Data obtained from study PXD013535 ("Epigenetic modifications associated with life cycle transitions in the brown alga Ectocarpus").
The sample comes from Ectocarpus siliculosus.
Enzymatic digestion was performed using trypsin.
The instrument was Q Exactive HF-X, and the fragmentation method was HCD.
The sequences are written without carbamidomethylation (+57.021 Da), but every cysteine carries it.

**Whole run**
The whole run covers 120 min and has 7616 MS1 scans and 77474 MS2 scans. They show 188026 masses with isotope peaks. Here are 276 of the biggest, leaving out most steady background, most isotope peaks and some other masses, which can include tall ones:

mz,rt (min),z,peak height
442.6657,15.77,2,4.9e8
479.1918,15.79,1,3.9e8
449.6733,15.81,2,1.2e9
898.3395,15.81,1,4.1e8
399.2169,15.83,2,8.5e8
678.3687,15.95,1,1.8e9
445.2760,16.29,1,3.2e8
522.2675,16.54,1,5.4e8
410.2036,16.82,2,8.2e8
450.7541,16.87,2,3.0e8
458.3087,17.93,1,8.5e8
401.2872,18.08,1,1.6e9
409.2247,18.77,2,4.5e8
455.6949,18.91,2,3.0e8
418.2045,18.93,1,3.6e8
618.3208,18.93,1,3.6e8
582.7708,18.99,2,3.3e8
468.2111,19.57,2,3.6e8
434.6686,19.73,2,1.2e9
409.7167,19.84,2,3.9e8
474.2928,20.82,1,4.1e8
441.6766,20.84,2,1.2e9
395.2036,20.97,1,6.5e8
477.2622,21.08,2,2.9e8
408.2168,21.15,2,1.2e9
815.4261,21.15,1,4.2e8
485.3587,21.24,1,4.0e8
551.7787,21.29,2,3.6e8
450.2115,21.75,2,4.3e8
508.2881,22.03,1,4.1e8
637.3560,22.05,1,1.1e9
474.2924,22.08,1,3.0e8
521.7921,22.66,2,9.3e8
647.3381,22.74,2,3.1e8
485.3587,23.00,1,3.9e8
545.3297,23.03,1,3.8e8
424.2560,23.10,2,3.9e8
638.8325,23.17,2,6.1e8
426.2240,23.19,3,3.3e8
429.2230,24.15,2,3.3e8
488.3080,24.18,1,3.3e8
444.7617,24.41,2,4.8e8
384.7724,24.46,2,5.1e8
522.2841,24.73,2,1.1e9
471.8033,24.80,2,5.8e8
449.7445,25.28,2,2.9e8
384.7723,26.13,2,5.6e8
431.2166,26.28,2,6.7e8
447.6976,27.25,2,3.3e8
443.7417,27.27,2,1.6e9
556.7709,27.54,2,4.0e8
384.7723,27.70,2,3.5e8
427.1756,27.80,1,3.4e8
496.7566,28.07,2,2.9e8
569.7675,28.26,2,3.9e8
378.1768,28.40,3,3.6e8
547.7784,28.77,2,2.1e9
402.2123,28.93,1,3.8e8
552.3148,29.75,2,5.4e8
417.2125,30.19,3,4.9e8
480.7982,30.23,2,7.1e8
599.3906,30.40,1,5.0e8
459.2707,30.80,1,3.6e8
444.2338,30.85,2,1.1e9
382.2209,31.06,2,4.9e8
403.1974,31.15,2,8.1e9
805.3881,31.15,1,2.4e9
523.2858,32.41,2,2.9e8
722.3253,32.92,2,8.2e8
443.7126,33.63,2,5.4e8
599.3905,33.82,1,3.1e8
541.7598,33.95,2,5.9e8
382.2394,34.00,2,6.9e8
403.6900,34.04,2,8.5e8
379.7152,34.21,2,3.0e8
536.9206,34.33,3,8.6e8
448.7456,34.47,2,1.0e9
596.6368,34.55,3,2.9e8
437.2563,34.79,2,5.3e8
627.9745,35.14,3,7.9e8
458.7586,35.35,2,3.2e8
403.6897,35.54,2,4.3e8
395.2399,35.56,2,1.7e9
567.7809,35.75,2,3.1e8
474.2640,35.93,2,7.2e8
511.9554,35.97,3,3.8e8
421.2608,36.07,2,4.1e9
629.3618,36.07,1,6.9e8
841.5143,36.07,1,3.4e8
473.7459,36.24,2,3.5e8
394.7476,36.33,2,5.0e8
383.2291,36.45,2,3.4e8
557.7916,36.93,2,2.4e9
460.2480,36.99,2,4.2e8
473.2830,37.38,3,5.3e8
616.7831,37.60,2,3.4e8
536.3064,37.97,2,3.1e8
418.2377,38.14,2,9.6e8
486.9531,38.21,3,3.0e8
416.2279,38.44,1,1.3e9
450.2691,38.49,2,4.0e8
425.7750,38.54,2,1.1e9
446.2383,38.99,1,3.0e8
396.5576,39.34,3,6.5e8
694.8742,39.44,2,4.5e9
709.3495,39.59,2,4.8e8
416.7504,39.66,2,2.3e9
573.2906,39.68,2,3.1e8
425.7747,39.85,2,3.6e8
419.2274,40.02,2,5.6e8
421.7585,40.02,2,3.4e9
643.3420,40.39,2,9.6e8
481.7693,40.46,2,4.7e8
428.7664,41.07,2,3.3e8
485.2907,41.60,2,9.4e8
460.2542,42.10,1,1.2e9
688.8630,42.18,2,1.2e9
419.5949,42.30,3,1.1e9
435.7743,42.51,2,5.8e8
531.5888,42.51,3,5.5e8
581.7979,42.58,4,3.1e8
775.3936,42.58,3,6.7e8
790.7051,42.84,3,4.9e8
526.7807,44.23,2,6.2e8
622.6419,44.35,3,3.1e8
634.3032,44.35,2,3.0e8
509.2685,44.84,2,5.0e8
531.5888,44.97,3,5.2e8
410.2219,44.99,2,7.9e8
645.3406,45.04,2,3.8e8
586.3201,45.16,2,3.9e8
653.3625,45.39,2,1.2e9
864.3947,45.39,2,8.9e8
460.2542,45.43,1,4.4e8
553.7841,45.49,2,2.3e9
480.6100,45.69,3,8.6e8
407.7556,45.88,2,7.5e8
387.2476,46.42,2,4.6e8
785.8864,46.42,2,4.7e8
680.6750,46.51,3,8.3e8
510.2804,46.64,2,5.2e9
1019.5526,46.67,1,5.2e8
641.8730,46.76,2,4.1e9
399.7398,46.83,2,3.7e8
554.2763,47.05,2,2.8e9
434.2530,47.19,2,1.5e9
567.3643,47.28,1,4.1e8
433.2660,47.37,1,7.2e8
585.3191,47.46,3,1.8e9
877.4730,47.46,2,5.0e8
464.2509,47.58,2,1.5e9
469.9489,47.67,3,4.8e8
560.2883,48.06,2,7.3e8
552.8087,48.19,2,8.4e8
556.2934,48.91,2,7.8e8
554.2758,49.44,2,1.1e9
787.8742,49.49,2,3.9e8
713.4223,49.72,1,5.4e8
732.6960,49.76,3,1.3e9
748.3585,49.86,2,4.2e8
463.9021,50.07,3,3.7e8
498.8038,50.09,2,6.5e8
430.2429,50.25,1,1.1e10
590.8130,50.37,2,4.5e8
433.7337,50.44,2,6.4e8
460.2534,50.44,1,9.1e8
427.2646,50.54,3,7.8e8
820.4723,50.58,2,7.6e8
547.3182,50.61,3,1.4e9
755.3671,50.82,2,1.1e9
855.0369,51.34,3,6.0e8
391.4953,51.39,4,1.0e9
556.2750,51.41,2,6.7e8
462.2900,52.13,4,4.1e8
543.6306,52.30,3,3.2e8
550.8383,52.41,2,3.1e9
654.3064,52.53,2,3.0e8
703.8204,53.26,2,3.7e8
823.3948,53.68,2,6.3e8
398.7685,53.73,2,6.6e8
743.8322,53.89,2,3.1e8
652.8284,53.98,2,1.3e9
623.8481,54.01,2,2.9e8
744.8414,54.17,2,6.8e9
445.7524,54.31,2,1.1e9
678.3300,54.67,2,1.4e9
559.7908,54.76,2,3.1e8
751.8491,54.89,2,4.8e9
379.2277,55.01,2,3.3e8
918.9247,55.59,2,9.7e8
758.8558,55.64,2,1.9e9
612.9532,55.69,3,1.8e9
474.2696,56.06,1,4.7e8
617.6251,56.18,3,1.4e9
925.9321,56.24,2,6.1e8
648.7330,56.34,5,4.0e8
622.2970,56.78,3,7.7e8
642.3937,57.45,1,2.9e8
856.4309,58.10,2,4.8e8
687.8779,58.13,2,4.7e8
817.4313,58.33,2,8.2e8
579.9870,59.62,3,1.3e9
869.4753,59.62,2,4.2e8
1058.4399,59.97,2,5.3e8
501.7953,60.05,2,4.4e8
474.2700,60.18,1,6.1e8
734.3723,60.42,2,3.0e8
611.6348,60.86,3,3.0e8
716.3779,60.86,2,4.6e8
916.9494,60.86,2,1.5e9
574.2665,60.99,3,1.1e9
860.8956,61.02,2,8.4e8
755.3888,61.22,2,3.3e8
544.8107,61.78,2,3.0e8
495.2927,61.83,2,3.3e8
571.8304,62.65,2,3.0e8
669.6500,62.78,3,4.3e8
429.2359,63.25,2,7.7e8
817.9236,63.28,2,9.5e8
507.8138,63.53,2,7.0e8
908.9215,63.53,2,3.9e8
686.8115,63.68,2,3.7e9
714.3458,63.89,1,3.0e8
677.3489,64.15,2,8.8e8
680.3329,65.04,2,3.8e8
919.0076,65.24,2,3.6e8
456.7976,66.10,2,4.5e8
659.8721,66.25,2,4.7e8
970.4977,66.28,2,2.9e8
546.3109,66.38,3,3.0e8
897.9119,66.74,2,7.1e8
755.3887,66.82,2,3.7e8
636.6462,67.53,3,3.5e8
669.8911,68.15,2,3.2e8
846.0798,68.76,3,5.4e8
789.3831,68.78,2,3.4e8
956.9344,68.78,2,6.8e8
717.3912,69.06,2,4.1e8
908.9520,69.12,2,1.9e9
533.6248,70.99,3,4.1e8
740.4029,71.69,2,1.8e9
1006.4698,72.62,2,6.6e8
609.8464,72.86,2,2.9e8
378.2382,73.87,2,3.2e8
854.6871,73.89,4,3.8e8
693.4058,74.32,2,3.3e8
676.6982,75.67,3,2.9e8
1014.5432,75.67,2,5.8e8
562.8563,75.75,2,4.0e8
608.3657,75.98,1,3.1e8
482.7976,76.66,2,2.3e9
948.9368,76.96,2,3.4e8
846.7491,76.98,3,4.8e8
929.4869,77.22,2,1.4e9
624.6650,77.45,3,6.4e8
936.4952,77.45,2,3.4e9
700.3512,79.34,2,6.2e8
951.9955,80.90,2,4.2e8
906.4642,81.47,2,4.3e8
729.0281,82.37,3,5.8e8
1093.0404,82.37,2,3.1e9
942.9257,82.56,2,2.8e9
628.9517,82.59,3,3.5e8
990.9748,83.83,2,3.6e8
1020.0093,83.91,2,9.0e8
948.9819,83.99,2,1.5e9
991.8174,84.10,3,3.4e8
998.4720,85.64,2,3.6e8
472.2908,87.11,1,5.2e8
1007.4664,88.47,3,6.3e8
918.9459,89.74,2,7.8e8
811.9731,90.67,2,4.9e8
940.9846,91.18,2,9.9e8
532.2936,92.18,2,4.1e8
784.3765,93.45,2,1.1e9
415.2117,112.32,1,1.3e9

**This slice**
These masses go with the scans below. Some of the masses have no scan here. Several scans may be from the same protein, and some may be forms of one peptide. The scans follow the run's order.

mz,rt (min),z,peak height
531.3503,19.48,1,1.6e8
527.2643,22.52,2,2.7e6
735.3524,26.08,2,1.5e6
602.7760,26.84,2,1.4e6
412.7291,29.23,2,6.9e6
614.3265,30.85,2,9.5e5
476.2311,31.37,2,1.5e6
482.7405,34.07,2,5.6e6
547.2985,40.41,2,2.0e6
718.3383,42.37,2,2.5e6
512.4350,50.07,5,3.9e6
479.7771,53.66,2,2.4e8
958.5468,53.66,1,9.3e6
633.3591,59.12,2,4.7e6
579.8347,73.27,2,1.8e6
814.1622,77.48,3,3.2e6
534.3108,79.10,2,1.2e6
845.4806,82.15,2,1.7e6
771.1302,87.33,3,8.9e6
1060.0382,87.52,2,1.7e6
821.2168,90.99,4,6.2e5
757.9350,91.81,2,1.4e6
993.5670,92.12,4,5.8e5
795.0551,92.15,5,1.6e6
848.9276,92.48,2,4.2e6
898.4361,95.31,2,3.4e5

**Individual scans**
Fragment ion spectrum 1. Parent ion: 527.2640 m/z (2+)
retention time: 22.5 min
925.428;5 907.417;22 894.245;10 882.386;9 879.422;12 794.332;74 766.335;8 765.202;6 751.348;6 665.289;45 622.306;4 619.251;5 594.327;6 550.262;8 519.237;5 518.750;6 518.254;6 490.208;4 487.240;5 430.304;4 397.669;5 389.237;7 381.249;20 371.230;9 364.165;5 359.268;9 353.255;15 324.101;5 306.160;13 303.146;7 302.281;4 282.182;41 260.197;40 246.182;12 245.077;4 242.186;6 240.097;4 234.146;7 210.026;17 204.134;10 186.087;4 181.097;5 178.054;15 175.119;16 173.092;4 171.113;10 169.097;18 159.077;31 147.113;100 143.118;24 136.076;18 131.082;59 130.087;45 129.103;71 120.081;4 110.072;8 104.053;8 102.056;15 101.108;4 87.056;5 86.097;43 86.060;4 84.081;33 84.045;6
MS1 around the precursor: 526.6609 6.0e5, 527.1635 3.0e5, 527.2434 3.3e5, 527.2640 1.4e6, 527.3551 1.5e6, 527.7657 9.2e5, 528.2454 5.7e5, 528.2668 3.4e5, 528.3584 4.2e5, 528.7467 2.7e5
Ion assignments: 147.113: y1, 794.332: b6, 129.103: y1-H2O, 130.087: y1-NH3, 665.289: b5, 86.097: Imm-L/I, 260.197: y2, 84.081: Imm-K-NH3, 907.417: b7, 136.076: Imm-Y, 102.056: Imm-E, 879.422: a7, 371.230: y3-H2O, 766.335: a6, 550.262: b4, 389.237: y3, 303.146: b2-NH3, 518.750: parent-NH3++, 242.186: y2-H2O, 84.045: Imm-E-H2O, 518.254: parent-H2O++, 397.669: b6++, 487.240: y4-NH3, 101.108: Imm-K, 245.077: int. ED
First choice: YRTEDELK [almost certain]

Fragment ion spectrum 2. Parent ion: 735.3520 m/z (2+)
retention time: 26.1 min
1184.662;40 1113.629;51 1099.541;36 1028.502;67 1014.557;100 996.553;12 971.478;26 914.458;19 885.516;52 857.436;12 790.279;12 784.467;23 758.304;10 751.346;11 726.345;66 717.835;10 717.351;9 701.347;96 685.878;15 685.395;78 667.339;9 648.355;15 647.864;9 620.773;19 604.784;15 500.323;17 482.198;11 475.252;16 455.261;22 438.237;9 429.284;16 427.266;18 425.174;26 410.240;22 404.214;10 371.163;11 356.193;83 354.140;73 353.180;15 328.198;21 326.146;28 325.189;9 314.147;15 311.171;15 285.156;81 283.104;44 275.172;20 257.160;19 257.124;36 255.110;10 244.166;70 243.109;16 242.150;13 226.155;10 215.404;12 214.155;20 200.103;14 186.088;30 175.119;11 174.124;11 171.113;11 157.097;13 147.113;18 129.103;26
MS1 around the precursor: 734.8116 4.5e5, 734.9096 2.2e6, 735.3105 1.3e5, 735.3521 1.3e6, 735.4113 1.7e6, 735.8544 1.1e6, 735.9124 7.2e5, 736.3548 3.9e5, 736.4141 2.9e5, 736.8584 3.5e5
Ion assignments: 701.347: y7, 354.140: b5-NH3, 1028.502: y12, 726.345: parent-H2O++, 283.104: b4-NH3, 257.124: int. GGAA, 1099.541: y13, 186.088: b2, 971.478: y11, 129.103: y1-H2O, 425.174: b6-NH3, 275.172: y3, 257.160: y3-H2O, 914.458: y10, 147.113: y1, 475.252: y5, 243.109: b3, 311.171: int. GGVP, 200.103: int. GAA, 857.436: y9, 751.346: b11-H2O, 482.198: b7-NH3, 404.214: y4
First choice: QGGGAAGGGGVPEAEGAK [almost certain]

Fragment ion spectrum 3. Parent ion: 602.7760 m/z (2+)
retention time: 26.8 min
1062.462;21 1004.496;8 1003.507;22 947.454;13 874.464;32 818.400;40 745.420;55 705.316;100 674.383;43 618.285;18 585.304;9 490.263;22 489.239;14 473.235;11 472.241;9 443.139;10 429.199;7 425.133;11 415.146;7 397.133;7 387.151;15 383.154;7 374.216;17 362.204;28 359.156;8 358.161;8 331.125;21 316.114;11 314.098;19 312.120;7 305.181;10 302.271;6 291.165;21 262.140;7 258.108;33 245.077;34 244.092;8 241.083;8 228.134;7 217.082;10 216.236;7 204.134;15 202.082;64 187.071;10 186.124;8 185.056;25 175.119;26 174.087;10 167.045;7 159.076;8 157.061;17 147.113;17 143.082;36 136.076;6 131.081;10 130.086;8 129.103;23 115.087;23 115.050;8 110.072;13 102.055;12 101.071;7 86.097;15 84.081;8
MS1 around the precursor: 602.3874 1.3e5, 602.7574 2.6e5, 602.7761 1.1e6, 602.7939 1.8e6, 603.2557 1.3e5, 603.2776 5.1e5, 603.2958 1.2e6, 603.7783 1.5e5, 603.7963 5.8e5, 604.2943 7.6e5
Ion assignments: 705.316: y6, 818.400: y7, 143.082: b2, 258.108: b3, 175.119: y1, 115.087: a2, 1062.462: y9, 618.285: y5, 374.216: y3, 86.097: Imm-L/I, 387.151: b4, 489.239: y4, 102.055: Imm-E, 316.114: int. ADE, 359.156: a4, 358.161: int. DEL, 101.071: Imm-Q, 429.199: int. ADEL
First choice: AADELSEDQAR [almost certain]

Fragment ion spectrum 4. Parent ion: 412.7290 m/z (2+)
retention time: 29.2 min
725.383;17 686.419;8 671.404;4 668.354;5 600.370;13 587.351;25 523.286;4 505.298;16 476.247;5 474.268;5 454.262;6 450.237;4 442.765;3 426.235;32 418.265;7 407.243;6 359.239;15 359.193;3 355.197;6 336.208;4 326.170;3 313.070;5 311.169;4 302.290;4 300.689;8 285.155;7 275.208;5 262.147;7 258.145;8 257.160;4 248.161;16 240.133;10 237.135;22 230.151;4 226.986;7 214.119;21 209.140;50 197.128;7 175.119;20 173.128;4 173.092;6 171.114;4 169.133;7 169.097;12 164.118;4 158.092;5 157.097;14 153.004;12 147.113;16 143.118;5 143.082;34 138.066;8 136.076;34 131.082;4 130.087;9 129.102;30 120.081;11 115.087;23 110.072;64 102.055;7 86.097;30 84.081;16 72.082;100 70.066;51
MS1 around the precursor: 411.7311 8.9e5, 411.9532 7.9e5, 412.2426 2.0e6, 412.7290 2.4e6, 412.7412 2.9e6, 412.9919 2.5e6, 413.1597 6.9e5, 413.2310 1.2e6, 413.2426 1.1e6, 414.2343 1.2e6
Ion assignments: 72.082: Imm-V, 136.076: Imm-Y, 86.097: Imm-L/I, 129.102: a2, 725.383: y7, 84.081: Imm-K-NH3, 505.298: y5, 248.161: y2, 147.113: y1, 157.097: b2, 130.087: y1-NH3, 418.265: y4, 230.151: y2-H2O, 326.170: y6-NH3++, 359.193: int. SGIT
First choice: VGYSGITK [highly likely]
Another precursor seems to contribute: KEPAPVAAAAAAPVEKK/4 at m/z 412.74, with 258.145: b2, 275.208: y2, 355.197: b3, 426.235: b4, 523.286: b5, 600.370: y5, 671.404: y6

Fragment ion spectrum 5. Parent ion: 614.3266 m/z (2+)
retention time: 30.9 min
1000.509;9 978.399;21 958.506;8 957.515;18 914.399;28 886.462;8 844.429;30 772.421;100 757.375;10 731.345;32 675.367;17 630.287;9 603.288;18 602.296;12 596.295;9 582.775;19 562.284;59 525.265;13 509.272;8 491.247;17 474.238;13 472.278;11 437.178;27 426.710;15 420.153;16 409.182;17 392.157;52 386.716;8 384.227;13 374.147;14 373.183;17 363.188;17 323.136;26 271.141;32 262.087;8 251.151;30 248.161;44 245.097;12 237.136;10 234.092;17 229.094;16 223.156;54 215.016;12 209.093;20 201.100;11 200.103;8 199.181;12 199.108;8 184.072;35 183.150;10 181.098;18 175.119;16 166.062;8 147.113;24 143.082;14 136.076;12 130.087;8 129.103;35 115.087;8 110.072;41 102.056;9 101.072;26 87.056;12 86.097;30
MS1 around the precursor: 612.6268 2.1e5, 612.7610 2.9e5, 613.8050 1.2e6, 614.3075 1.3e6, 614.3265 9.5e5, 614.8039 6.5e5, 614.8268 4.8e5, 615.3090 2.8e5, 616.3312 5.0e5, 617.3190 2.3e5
Ion assignments: 731.345: y6, 271.141: b3, 844.429: y7, 86.097: Imm-L/I, 101.072: Imm-Q, 957.515: y8, 603.288: y5, 175.119: y1, 143.082: b2, 384.227: b4, 87.056: Imm-N, 102.056: Imm-E, 115.087: a2
First choice: AAQLLQEQNGR [almost certain]
Another precursor seems to contribute: EPNNPIAQDTK/2 at m/z 613.81, with 147.113: y1, 248.161: y2, 363.188: y3, 491.247: y4, 562.284: y5, 675.367: y6, 772.421: y7, 886.462: y8, 1000.509: y9

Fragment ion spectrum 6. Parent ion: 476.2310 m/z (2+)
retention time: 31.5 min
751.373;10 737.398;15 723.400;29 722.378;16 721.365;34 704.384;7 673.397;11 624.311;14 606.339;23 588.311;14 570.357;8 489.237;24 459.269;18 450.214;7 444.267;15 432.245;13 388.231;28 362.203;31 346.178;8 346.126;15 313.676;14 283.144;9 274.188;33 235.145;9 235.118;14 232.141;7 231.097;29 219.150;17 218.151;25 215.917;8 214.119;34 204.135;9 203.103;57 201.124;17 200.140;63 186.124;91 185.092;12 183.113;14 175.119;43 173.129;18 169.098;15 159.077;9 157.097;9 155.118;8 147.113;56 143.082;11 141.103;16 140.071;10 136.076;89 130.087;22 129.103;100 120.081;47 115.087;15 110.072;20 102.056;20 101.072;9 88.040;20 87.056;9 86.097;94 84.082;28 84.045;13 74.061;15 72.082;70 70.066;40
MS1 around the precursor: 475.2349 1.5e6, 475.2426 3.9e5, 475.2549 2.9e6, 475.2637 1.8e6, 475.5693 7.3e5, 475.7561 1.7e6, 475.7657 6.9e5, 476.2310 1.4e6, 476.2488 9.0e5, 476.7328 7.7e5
Ion assignments: 203.103: a2, 120.081: Imm-F, 175.119: y1, 721.365: y7, 231.097: b2, 388.231: y4, 606.339: y6, 102.056: Imm-E, 88.040: Imm-D, 459.269: y5, 346.126: b3, 74.061: a1, 84.045: Imm-E-H2O
First choice: TEDFAAAAR [almost certain]

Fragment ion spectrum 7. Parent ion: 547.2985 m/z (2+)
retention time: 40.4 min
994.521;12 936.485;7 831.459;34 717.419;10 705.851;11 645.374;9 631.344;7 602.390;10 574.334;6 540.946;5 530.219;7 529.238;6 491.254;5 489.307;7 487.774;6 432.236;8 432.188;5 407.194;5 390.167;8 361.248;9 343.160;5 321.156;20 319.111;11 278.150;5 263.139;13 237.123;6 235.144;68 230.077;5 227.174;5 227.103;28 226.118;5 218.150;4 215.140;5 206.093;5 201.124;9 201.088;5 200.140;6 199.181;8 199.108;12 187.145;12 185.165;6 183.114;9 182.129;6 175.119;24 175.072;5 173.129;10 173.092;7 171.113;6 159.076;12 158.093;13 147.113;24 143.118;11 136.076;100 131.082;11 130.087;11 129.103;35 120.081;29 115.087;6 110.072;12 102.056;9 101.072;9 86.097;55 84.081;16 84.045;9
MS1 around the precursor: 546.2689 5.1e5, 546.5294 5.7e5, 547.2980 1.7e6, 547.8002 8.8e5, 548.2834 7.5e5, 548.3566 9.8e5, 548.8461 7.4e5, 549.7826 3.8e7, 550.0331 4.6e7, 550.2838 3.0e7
Ion assignments: 136.076: Imm-Y, 235.144: a2, 86.097: Imm-L/I, 129.103: y1-H2O, 831.459: y7, 147.113: y1, 84.081: Imm-K-NH3, 263.139: b2, 994.521: y8, 187.145: int. TL-CO, 130.087: y1-NH3, 717.419: y6, 602.390: y5, 101.072: Imm-Q, 361.248: y3, 84.045: Imm-Q-NH3, 489.307: y4, 215.140: int. TL, 230.077: int. ND, 343.160: int. NDI
First choice: VYNDIQTLK [almost certain]

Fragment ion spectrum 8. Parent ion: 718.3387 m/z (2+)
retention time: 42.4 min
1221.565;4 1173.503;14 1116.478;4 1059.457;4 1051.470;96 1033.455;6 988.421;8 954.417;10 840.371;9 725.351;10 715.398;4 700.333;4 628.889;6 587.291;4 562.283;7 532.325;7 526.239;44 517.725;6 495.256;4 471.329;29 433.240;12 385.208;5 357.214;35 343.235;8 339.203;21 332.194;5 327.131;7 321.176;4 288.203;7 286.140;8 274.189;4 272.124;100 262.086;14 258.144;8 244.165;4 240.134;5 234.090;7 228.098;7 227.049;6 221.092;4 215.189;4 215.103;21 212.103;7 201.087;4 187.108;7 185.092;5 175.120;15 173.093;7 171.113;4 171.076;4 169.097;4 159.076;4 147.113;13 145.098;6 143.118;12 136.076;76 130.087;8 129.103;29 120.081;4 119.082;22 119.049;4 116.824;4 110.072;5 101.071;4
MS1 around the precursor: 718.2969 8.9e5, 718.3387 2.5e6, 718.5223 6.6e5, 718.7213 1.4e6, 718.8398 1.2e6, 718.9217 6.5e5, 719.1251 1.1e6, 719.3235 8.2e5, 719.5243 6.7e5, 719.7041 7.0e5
Ion assignments: 272.124: b3, 1051.470: y9, 136.076: Imm-Y, 526.239: y9++, 357.214: a4, 129.103: y1-H2O, 215.103: b2, 147.113: y1, 143.118: int. GL-CO, 433.240: y4, 725.351: y6, 954.417: y8, 840.371: y7, 286.140: int. DGL, 130.087: y1-NH3, 258.144: y2-NH3, 562.283: y5, 327.131: int. PND, 212.103: int. PN, 187.108: a2, 517.725: y9-NH3++, 1033.455: y9-H2O, 385.208: b4, 1221.565: y11, 171.113: int. GL, 101.071: Imm-Q, 159.076: int. GT
First choice: VDGLPNDYEGTQK [almost certain]

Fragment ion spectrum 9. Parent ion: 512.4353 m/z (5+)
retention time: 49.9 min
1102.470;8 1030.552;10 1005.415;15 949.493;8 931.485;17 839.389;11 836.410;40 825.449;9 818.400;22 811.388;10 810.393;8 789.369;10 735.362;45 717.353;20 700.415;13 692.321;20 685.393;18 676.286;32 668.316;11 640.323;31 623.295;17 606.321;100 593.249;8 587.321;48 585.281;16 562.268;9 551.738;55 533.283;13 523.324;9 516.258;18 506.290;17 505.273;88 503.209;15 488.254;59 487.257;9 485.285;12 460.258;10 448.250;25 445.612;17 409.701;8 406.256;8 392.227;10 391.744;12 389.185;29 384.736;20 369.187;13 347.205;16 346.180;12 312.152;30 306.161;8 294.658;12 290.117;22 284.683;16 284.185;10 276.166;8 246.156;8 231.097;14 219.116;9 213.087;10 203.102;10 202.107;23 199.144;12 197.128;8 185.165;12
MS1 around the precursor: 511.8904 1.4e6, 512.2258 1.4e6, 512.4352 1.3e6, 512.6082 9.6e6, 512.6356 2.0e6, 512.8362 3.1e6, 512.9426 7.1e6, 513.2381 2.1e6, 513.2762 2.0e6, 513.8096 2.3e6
Ion assignments: nothing assigned
First choice: no reliable match
Several fragments fit a peptide of similar m/z: AAM[Oxidation]VVVLTETGTTAR/3 at m/z 512.61, with 246.156: y2, 290.117: b3, 347.205: y3, 389.185: b4, 448.250: y4, 488.254: b5, 505.273: y5, 587.321: b6, 606.321: y6, 735.362: y7, 836.410: y8, 949.493: y9

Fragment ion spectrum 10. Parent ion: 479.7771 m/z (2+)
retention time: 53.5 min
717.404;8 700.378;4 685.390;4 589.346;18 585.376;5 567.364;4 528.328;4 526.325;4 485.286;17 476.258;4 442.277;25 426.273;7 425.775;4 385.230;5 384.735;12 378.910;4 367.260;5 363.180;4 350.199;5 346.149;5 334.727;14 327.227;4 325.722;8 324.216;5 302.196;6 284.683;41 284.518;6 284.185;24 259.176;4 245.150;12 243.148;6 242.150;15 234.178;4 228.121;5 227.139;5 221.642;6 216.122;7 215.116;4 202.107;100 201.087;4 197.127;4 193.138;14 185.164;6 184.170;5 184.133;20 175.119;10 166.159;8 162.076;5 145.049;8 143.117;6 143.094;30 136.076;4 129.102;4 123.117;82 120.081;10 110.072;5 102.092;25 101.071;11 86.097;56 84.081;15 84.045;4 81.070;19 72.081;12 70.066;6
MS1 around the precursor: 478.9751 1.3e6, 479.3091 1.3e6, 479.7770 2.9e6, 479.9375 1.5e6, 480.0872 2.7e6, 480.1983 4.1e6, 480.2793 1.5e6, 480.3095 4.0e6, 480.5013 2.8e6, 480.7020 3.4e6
Ion assignments: 86.097: Imm-L/I, 442.277: y4, 589.346: y5, 242.150: b3, 72.081: Imm-V, 101.071: a2, 120.081: Imm-F, 175.119: y1, 717.404: y6, 70.066: Imm-P, 221.642: y4++, 84.045: Imm-Q-NH3, 700.378: y6-NH3
First choice: AGLQFPVAR [almost certain]

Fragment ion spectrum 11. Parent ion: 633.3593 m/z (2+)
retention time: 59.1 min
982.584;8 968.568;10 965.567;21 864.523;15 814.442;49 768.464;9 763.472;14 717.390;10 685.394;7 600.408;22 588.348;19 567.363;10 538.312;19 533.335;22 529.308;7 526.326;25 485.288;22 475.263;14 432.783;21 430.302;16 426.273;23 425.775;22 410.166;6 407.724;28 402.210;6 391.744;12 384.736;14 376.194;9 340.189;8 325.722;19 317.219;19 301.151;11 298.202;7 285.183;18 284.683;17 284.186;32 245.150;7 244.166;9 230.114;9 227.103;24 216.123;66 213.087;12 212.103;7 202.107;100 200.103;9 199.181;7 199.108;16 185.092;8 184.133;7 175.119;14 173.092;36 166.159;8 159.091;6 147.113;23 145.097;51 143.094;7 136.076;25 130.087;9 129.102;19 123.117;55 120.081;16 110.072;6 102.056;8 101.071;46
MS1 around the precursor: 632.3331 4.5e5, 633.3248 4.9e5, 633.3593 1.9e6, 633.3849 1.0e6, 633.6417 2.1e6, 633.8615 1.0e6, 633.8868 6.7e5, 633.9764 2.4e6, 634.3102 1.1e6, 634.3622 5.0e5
Ion assignments: 145.097: a2, 101.071: Imm-Q, 173.092: b2, 136.076: Imm-Y, 147.113: y1, 600.408: y6, 965.567: y9, 129.102: y1-H2O, 538.312: y10-H2O++, 317.219: y3, 430.302: y4, 864.523: y8, 763.472: y7, 301.151: b3, 130.087: y1-NH3
First choice: TAQTTYGILGIK [almost certain]
Another precursor seems to contribute: AATEGDPDAGSIPEIVSNR/3 at m/z 633.64, with 175.119: y1, 376.194: y3, 475.263: y4, 588.348: y5, 717.390: y6, 814.442: y7

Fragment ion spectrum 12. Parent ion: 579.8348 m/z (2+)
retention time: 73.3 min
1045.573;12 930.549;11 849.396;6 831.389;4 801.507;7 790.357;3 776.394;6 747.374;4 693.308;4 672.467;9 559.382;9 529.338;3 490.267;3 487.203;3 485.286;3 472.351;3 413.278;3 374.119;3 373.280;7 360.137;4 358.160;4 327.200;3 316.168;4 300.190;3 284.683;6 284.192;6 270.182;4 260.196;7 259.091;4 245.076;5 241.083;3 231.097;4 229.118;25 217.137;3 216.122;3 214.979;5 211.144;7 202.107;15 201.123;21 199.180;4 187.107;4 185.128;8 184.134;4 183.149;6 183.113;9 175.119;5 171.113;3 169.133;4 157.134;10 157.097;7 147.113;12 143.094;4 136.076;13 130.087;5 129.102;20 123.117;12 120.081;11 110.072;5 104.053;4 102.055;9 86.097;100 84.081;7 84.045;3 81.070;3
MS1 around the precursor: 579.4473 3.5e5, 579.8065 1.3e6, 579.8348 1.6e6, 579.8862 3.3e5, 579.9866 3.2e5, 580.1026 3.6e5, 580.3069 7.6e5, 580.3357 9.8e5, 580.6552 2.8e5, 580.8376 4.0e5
Ion assignments: 86.097: Imm-L/I, 229.118: b2, 201.123: a2, 129.102: y1-H2O, 147.113: y1, 1045.573: y9, 930.549: y8, 672.467: y6, 559.382: y5, 102.055: Imm-E, 373.280: y3, 84.081: Imm-K-NH3, 260.196: y2, 801.507: y7, 245.076: int. DE, 130.087: y1-NH3, 358.160: b3, 259.091: int. EE, 231.097: int. EE-CO, 187.107: int. SV, 374.119: int. DEE, 84.045: Imm-E-H2O, 300.190: int. LSV, 487.203: b4, 241.083: int. EE-H2O, 413.278: int. LSVL, 472.351: y4
First choice: LDEELSVLLK [almost certain]

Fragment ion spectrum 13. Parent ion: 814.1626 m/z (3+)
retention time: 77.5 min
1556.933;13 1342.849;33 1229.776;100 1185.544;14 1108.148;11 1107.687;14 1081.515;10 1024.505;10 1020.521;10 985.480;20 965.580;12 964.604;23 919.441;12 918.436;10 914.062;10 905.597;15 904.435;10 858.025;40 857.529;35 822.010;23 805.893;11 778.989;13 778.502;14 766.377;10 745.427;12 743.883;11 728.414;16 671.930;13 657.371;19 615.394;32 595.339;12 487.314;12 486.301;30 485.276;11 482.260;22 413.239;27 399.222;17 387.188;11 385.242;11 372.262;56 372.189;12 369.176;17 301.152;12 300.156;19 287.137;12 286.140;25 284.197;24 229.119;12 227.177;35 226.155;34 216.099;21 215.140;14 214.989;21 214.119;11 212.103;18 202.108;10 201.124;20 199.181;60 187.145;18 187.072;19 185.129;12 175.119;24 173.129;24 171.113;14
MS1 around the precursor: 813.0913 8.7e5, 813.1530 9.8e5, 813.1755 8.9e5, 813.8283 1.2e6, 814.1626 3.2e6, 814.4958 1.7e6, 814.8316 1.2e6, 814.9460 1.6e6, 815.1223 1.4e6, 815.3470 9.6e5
Ion assignments: 1229.776: y11, 199.181: a2, 372.262: y3, 858.025: y17++ isotope, 227.177: b2, 857.529: y17++, 226.155: int. PK, 1342.849: y12, 615.394: y11++, 413.239: b4, 286.140: int. GEV, 173.129: int. VT-CO, 284.197: b3, 822.010: y16++, 964.604: y19++, 216.099: int. ASG, 201.124: int. VT, 300.156: int. LGE, 187.072: int. GE, 212.103: int. PN, 187.145: int. TI-CO, 905.597: y8, 215.140: int. TI, 778.502: y15++, 171.113: int. LG, 671.930: y12++, 185.129: int. IA, 301.152: int. SGGV, 229.119: int. EV, 595.339: b6-H2O, 387.188: int. GEVT, 214.119: int. GGV, 914.062: y18++
First choice: LLGEVTIASGGVLPNIHAVLLPKK with an M+1 precursor [almost certain]

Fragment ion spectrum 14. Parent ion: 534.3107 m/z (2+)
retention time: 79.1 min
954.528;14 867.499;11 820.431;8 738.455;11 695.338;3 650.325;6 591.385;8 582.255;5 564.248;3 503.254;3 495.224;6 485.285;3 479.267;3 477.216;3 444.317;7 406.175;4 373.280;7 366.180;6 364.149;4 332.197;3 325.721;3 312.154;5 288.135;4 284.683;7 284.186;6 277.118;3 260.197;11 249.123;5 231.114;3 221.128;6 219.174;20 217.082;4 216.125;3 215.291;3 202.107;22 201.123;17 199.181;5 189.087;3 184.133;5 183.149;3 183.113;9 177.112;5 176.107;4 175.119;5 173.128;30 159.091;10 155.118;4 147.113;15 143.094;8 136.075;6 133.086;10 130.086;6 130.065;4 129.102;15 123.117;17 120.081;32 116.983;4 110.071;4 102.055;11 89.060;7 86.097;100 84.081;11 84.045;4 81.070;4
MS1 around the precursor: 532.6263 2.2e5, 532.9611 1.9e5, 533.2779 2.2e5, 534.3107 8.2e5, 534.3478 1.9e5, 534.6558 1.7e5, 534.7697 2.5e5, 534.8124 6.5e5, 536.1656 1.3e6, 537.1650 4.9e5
Ion assignments: 86.097: Imm-L/I, 120.081: Imm-F, 173.128: a2, 201.123: b2, 129.102: y1-H2O, 147.113: y1, 954.528: y8, 738.455: y6, 867.499: y7, 260.197: y2, 102.055: Imm-E, 84.081: Imm-K-NH3, 183.113: b2-H2O, 591.385: y5, 444.317: y4, 373.280: y3, 366.180: int. FFA, 495.224: int. EFFA, 130.086: y1-NH3, 312.154: b3-H2O, 249.123: int. EF-CO, 217.082: int. SE, 84.045: Imm-E-H2O, 364.149: int. SEF, 479.267: int. FFAI, 695.338: b6, 189.087: int. SE-CO, 332.197: int. FAI, 277.118: int. EF
First choice: LSEFFAILK [almost certain]

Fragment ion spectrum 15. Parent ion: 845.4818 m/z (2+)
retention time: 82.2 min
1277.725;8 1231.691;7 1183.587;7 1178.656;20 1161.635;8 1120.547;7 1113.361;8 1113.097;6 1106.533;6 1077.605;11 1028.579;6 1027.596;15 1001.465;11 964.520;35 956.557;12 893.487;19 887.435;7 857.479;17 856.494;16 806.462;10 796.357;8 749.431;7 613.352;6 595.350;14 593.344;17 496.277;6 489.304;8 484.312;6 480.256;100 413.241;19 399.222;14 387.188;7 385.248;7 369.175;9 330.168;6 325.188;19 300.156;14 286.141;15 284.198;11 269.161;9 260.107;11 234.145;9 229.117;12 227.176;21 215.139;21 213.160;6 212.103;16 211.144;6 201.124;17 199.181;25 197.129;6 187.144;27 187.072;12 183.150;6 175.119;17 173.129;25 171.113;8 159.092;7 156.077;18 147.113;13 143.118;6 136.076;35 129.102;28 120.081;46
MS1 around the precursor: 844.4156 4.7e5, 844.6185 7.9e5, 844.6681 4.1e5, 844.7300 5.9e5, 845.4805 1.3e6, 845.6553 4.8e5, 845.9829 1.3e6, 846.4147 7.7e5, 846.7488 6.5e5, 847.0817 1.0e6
Ion assignments: 480.256: y4, 964.520: y10, 199.181: a2, 227.176: b2, 1178.656: y12, 325.188: int. LPN, 413.241: b4, 893.487: y9, 156.077: y1, 593.344: y5, 286.141: int. GEV, 595.350: b6-H2O, 300.156: int. LGE, 399.222: int. LGEV, 1077.605: y11, 284.198: b3, 806.462: y8, 269.161: y2, 1161.635: y12-NH3, 1277.725: y13, 385.248: a4, 749.431: y7, 387.188: int. GEVT, 613.352: b6, 330.168: int. EVT
First choice: LLGEVTIASGGVLPNIH [almost certain]

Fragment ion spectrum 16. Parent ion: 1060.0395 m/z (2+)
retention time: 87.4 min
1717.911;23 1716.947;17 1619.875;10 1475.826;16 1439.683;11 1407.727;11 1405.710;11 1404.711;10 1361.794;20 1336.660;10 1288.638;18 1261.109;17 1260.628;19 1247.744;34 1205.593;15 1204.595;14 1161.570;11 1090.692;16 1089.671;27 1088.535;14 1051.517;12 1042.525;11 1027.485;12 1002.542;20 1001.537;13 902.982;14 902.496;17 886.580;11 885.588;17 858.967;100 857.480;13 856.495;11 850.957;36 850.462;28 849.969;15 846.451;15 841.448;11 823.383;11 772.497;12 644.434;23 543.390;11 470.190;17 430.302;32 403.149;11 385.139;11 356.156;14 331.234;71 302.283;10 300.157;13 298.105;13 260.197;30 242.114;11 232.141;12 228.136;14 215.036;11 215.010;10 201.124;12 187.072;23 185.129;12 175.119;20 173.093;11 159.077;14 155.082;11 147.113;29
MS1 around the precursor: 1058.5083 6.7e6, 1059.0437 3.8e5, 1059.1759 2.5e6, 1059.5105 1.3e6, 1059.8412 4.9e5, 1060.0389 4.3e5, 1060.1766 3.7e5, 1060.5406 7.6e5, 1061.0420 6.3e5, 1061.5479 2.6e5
Ion assignments: nothing assigned
First choice: no reliable match

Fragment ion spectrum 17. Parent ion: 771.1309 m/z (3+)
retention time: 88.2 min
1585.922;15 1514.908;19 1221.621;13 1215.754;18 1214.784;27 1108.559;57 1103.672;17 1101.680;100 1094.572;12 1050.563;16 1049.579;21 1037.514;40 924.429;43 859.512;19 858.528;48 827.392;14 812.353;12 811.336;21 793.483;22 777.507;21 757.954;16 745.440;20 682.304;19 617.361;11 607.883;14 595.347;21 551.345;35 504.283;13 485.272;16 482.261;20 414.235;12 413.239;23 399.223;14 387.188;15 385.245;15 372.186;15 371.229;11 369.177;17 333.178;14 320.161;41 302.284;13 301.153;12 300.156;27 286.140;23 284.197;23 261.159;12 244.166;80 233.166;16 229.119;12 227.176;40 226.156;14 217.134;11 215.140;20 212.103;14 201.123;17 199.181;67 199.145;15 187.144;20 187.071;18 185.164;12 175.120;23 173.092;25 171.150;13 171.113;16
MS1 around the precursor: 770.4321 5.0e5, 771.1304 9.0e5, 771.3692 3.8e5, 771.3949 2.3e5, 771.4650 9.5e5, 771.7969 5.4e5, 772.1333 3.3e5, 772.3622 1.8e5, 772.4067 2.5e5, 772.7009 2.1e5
Against scan 15, this peptide measures about 621.42 Da heavier. Recurring here: scan 15's b2, b3 and b4. Moved by the same mass: scan 15's y1 to 777.507 (y7 here), y4 to 1101.680 (y10 here), y5 to 1214.784 (y11 here), y9 to 1514.908 (y15 here), y10 to 1585.922 (y16 here).
Ion assignments: 1101.680: y10, 244.166: y2, 199.181: a2, 227.176: b2, 551.345: y10++, 300.156: int. LGE, 1214.784: y11, 286.140: int. GEV, 413.239: b4, 284.197: b3, 793.483: y16++, 595.347: b6-H2O, 777.507: y7, 1514.908: y15, 757.954: y15++, 385.245: a4, 387.188: int. GEVT, 1585.922: y16, 399.223: int. LGEV, 607.883: y11++, 226.156: y2-H2O, 301.153: int. SGGV
First choice: LLGEVTIASGGVLPNIHAVLLPK [highly likely]

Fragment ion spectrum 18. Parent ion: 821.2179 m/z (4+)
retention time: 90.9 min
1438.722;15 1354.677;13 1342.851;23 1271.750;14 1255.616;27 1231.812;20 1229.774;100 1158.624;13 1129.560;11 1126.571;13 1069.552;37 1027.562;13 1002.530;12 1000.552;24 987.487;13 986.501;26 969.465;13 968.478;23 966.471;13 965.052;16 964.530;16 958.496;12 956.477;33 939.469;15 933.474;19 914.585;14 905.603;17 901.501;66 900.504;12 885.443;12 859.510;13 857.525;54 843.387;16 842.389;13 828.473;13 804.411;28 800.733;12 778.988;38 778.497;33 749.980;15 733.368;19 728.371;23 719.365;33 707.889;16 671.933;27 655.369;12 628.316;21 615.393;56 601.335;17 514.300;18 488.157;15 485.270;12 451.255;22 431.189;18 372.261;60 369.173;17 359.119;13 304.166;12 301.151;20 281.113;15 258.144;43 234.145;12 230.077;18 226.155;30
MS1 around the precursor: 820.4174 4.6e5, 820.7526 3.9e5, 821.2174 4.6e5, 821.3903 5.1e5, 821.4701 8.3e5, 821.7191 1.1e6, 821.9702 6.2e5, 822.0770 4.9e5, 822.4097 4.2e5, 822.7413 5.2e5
Ion assignments: 1229.774: y11, 372.261: y3, 615.393: y11++, 857.525: y17++, 1069.552: b9, 956.477: b8, 778.497: y15++, 719.365: b13-H2O++, 226.155: int. PK, 671.933: y12++, 1255.616: b11, 1342.851: y12, 728.371: b13++, 628.316: b11++, 301.151: int. SGGV, 230.077: b2, 905.603: y8, 843.387: b7, 749.980: y14++, 488.157: b4, 1438.722: b13-NH3, 1354.677: b12, 359.119: b3, 1126.571: b10, 485.270: int. ELNK
First choice: NDEELNKLLGEVTIASGGVLPNIHAVLLPKK [almost certain]

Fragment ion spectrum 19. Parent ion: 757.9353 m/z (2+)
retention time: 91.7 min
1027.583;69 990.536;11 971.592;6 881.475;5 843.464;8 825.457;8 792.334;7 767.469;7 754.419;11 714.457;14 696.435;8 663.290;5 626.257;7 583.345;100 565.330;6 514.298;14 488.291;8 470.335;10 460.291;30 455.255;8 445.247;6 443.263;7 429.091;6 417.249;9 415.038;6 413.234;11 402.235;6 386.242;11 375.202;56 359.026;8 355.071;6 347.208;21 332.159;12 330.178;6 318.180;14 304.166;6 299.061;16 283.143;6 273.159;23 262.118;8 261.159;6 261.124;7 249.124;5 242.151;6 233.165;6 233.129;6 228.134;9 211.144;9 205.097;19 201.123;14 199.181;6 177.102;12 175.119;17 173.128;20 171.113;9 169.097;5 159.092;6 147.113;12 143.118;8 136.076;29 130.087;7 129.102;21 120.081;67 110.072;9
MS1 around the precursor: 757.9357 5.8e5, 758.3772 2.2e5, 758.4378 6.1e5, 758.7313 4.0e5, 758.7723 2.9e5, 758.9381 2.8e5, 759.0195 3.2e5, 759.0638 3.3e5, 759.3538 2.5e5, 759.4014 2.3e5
Ion assignments: 583.345: y5, 1027.583: y9, 120.081: Imm-F, 375.202: b4, 460.291: a5, 136.076: Imm-Y, 129.102: y1-H2O, 347.208: a4, 205.097: b2, 318.180: b3, 514.298: y9++, 147.113: y1, 332.159: int. PYA, 177.102: a2, 171.113: int. LG, 211.144: int. IP, 696.435: y6, 143.118: int. LG-CO, 488.291: b5, 767.469: y7, 130.087: y1-NH3, 261.124: int. PY, 565.330: y5-H2O, 445.247: int. IPYA, 261.159: int. FL, 233.129: int. PY-CO, 233.165: int. FL-CO
First choice: GFLGIPYALPPLEK [almost certain]

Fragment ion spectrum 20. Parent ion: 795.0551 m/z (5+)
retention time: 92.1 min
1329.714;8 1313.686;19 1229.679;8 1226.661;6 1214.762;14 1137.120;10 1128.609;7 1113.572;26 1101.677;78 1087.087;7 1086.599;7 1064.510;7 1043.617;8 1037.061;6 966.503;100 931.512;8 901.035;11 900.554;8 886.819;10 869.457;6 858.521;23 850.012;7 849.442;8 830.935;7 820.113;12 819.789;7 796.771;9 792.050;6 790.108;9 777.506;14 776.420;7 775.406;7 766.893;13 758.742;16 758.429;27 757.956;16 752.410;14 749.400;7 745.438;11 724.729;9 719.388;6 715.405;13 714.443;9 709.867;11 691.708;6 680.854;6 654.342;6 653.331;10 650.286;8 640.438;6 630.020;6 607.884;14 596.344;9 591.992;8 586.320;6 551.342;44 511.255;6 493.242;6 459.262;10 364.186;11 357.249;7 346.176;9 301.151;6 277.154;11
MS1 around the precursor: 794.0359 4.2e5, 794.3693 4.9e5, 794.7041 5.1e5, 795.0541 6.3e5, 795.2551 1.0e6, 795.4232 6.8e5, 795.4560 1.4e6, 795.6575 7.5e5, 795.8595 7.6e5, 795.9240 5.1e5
Against scan 17, this peptide measures about 1659.87 Da heavier. Recurring here: that scan's y7, y10, y10++, y11, y11++ and y15++.
Ion assignments: 1101.677: y10, 551.342: y10++, 757.956: y15++, 607.884: y11++, 1214.762: y11, 777.506: y7, 766.893: b13++, 709.867: b12++, 1137.120: b20++, 653.331: b11++, 886.819: b25+++, 714.443: y14++, 724.729: b19+++, 591.992: b15+++, 900.554: y18++, 1329.714: b25++, 819.789: b22+++, 850.012: y17++, 1086.599: b19++, 1128.609: b20-NH3++, 357.249: y3, 830.935: b14++, 301.151: int. SGGV, 640.438: y6, 691.708: b18+++, 1037.061: b18++
First choice: HIQLAVRNDEELNKLLGEVTIASGGVLPNIHAVLLPK [highly likely]

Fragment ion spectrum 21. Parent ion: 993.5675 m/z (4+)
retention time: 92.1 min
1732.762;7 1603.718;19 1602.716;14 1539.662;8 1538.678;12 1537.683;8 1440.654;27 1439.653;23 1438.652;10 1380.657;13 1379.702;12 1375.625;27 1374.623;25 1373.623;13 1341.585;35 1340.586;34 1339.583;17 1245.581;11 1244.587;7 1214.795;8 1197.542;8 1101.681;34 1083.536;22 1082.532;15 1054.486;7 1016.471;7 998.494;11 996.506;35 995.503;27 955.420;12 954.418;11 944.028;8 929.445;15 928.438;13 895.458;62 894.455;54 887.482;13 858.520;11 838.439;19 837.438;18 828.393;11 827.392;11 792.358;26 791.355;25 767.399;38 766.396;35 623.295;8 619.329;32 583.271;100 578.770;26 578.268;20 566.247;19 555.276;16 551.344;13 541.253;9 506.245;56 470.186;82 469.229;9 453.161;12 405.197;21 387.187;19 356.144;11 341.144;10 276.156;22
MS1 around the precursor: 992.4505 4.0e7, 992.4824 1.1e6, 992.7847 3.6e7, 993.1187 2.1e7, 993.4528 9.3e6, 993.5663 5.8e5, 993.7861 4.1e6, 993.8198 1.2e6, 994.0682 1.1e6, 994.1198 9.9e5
Ion assignments: 1101.681: y10, 551.344: y10++, 887.482: b15++, 944.028: b16++
First choice: HIQLAVRNDEELNKLLGEVTIASGGVLPNIHAVLLPK [about even]

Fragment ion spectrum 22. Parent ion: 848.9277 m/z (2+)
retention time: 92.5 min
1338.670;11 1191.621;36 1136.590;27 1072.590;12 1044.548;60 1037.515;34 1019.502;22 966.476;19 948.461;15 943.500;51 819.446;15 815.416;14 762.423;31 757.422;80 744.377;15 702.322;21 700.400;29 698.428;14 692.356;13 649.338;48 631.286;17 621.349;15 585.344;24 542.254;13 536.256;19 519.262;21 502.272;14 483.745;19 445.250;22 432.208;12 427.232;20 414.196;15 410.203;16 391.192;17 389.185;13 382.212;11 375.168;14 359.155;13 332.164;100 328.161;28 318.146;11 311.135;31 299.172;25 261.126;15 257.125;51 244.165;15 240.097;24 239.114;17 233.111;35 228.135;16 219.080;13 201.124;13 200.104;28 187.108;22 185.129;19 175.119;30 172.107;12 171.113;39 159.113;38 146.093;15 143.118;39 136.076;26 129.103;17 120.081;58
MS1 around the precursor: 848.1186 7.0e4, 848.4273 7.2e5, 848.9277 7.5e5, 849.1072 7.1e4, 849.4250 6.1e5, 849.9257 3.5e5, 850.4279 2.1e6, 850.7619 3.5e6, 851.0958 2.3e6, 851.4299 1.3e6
Ion assignments: 757.422: y7, 1044.548: y9, 120.081: Imm-F, 943.500: y8, 159.113: a2, 1191.621: y10, 175.119: y1, 700.400: y6, 187.108: b2, 391.192: y3, 359.155: b4
First choice: SVGDFFTWGPVITDR [highly likely]

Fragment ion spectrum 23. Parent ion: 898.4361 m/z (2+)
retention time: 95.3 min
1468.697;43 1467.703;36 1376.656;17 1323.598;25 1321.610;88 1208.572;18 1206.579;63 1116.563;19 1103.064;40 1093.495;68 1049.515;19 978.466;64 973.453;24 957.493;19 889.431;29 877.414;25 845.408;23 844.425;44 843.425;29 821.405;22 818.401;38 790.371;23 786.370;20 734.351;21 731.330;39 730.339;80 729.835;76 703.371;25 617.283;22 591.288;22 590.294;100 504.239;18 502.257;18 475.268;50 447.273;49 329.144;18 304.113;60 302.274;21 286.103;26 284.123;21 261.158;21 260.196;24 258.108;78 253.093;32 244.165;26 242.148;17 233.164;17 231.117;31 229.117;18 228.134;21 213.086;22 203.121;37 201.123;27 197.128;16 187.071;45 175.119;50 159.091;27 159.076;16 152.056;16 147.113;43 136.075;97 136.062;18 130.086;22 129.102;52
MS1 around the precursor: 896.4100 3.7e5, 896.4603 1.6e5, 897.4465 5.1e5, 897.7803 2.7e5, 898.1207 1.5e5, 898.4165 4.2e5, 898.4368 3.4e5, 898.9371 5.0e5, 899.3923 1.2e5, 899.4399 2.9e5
Ion assignments: 590.294: b5, 136.075: Imm-Y, 1321.610: y11, 730.339: y12++ isotope, 729.835: y12++, 1093.495: y9, 978.466: y8, 1206.579: y10, 304.113: int. DTS, 475.268: b4, 175.119: y1, 447.273: a4, 818.401: b7, 889.431: parent-H2O++, 286.103: int. DTS-H2O, 703.371: b6, 877.414: y7, 786.370: y13++, 197.128: a2
First choice: [Gln->pyro-Glu]-QLLHDLDTSYSAFFR [almost certain]
Another precursor seems to contribute: DAAAPSSFLDGLFGGGGEK/2 at m/z 898.43, with 147.113: y1, 187.071: b2, 258.108: b3, 329.144: b4, 504.239: y6, 1467.703: y15

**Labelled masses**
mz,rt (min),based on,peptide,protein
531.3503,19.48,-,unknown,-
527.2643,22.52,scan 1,YRTEDELK,rps3
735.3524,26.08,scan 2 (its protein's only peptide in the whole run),QGGGAAGGGGVPEAEGAK,"Heat shock protein, mitochondrial protein import, putative mitochondrial translocase complex subunit, putative (D7FQE4) (rests on one peptide)"
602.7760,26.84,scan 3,AADELSEDQAR,Vacuolar protein sorting-associated protein 28 homolog (D7FWM8)
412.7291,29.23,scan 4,VGYSGITK,rps3
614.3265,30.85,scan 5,AAQLLQEQNGR,Carboxylesterase type B domain-containing protein (D8LDU4)
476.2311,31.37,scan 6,TEDFAAAAR,"Homoaconitate hydratase, c-terminal part (D7G5W8)"
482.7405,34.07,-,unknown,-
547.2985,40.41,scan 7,VYNDIQTLK,"Homoaconitate hydratase, c-terminal part (D7G5W8)"
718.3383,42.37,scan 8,VDGLPNDYEGTQK,Vacuolar protein sorting-associated protein 28 homolog (D7FWM8)
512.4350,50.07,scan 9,unknown,-
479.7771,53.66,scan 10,AGLQFPVAR,a variant or close relative of Histone H2A (D7G193)
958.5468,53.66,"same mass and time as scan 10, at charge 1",AGLQFPVAR,a variant or close relative of Histone H2A (D7G193)
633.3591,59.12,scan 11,TAQTTYGILGIK,rps3
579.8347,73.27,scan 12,LDEELSVLLK,rps3
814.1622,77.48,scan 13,LLGEVTIASGGVLPNIHAVLLPKK with an M+1 precursor,Histone H2A (D7G193)
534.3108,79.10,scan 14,LSEFFAILK,Vacuolar protein sorting-associated protein 28 homolog (D7FWM8)
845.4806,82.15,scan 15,LLGEVTIASGGVLPNIH,Histone H2A (D7G193)
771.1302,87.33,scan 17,LLGEVTIASGGVLPNIHAVLLPK,Histone H2A (D7G193)
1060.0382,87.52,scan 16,unknown,-
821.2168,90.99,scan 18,NDEELNKLLGEVTIASGGVLPNIHAVLLPKK,Histone H2A (D7G193)
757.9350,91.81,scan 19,GFLGIPYALPPLEK,Carboxylesterase type B domain-containing protein (D8LDU4)
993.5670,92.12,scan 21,HIQLAVRNDEELNKLLGEVTIASGGVLPNIHAVLLPK (uncertain),"Histone H2A (D7G193), if the peptide is right"
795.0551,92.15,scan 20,HIQLAVRNDEELNKLLGEVTIASGGVLPNIHAVLLPK,Histone H2A (D7G193)
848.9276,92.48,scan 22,SVGDFFTWGPVITDR,Carboxylesterase type B domain-containing protein (D8LDU4)
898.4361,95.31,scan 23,[Gln->pyro-Glu]-QLLHDLDTSYSAFFR,Vacuolar protein sorting-associated protein 28 homolog (D7FWM8)

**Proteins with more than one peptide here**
- Scans 1, 4, 11 and 12: 4 peptides of Small ribosomal subunit protein uS3c (rps3, D1J746). These scans cover residues 52-59, 94-103, 149-156 and 197-208 of its 222 residues.
- Scans 3, 8, 14 and 23: 4 peptides of Vacuolar protein sorting-associated protein 28 homolog (Esi_0309_0009, D7FWM8). These scans cover residues 39-47, 175-187 and 200-225 of its 233 residues.
- Scans 5, 19 and 22: 3 peptides of Carboxylesterase type B domain-containing protein (Esi_0126_0052, D8LDU4). These scans cover residues 49-62, 230-244 and 398-408 of its 799 residues.
- Scans 6 and 7: 2 peptides of Homoaconitate hydratase, c-terminal part (Esi_0068_0067, D7G5W8). These scans cover residues 133-141 and 161-169 of its 283 residues.
- Scans 10, 13, 15, 17, 18 and 20: 6 peptides of Histone H2A (Esi_0442_0017, D7G193) or of its close relatives. Scan 21 may belong here too.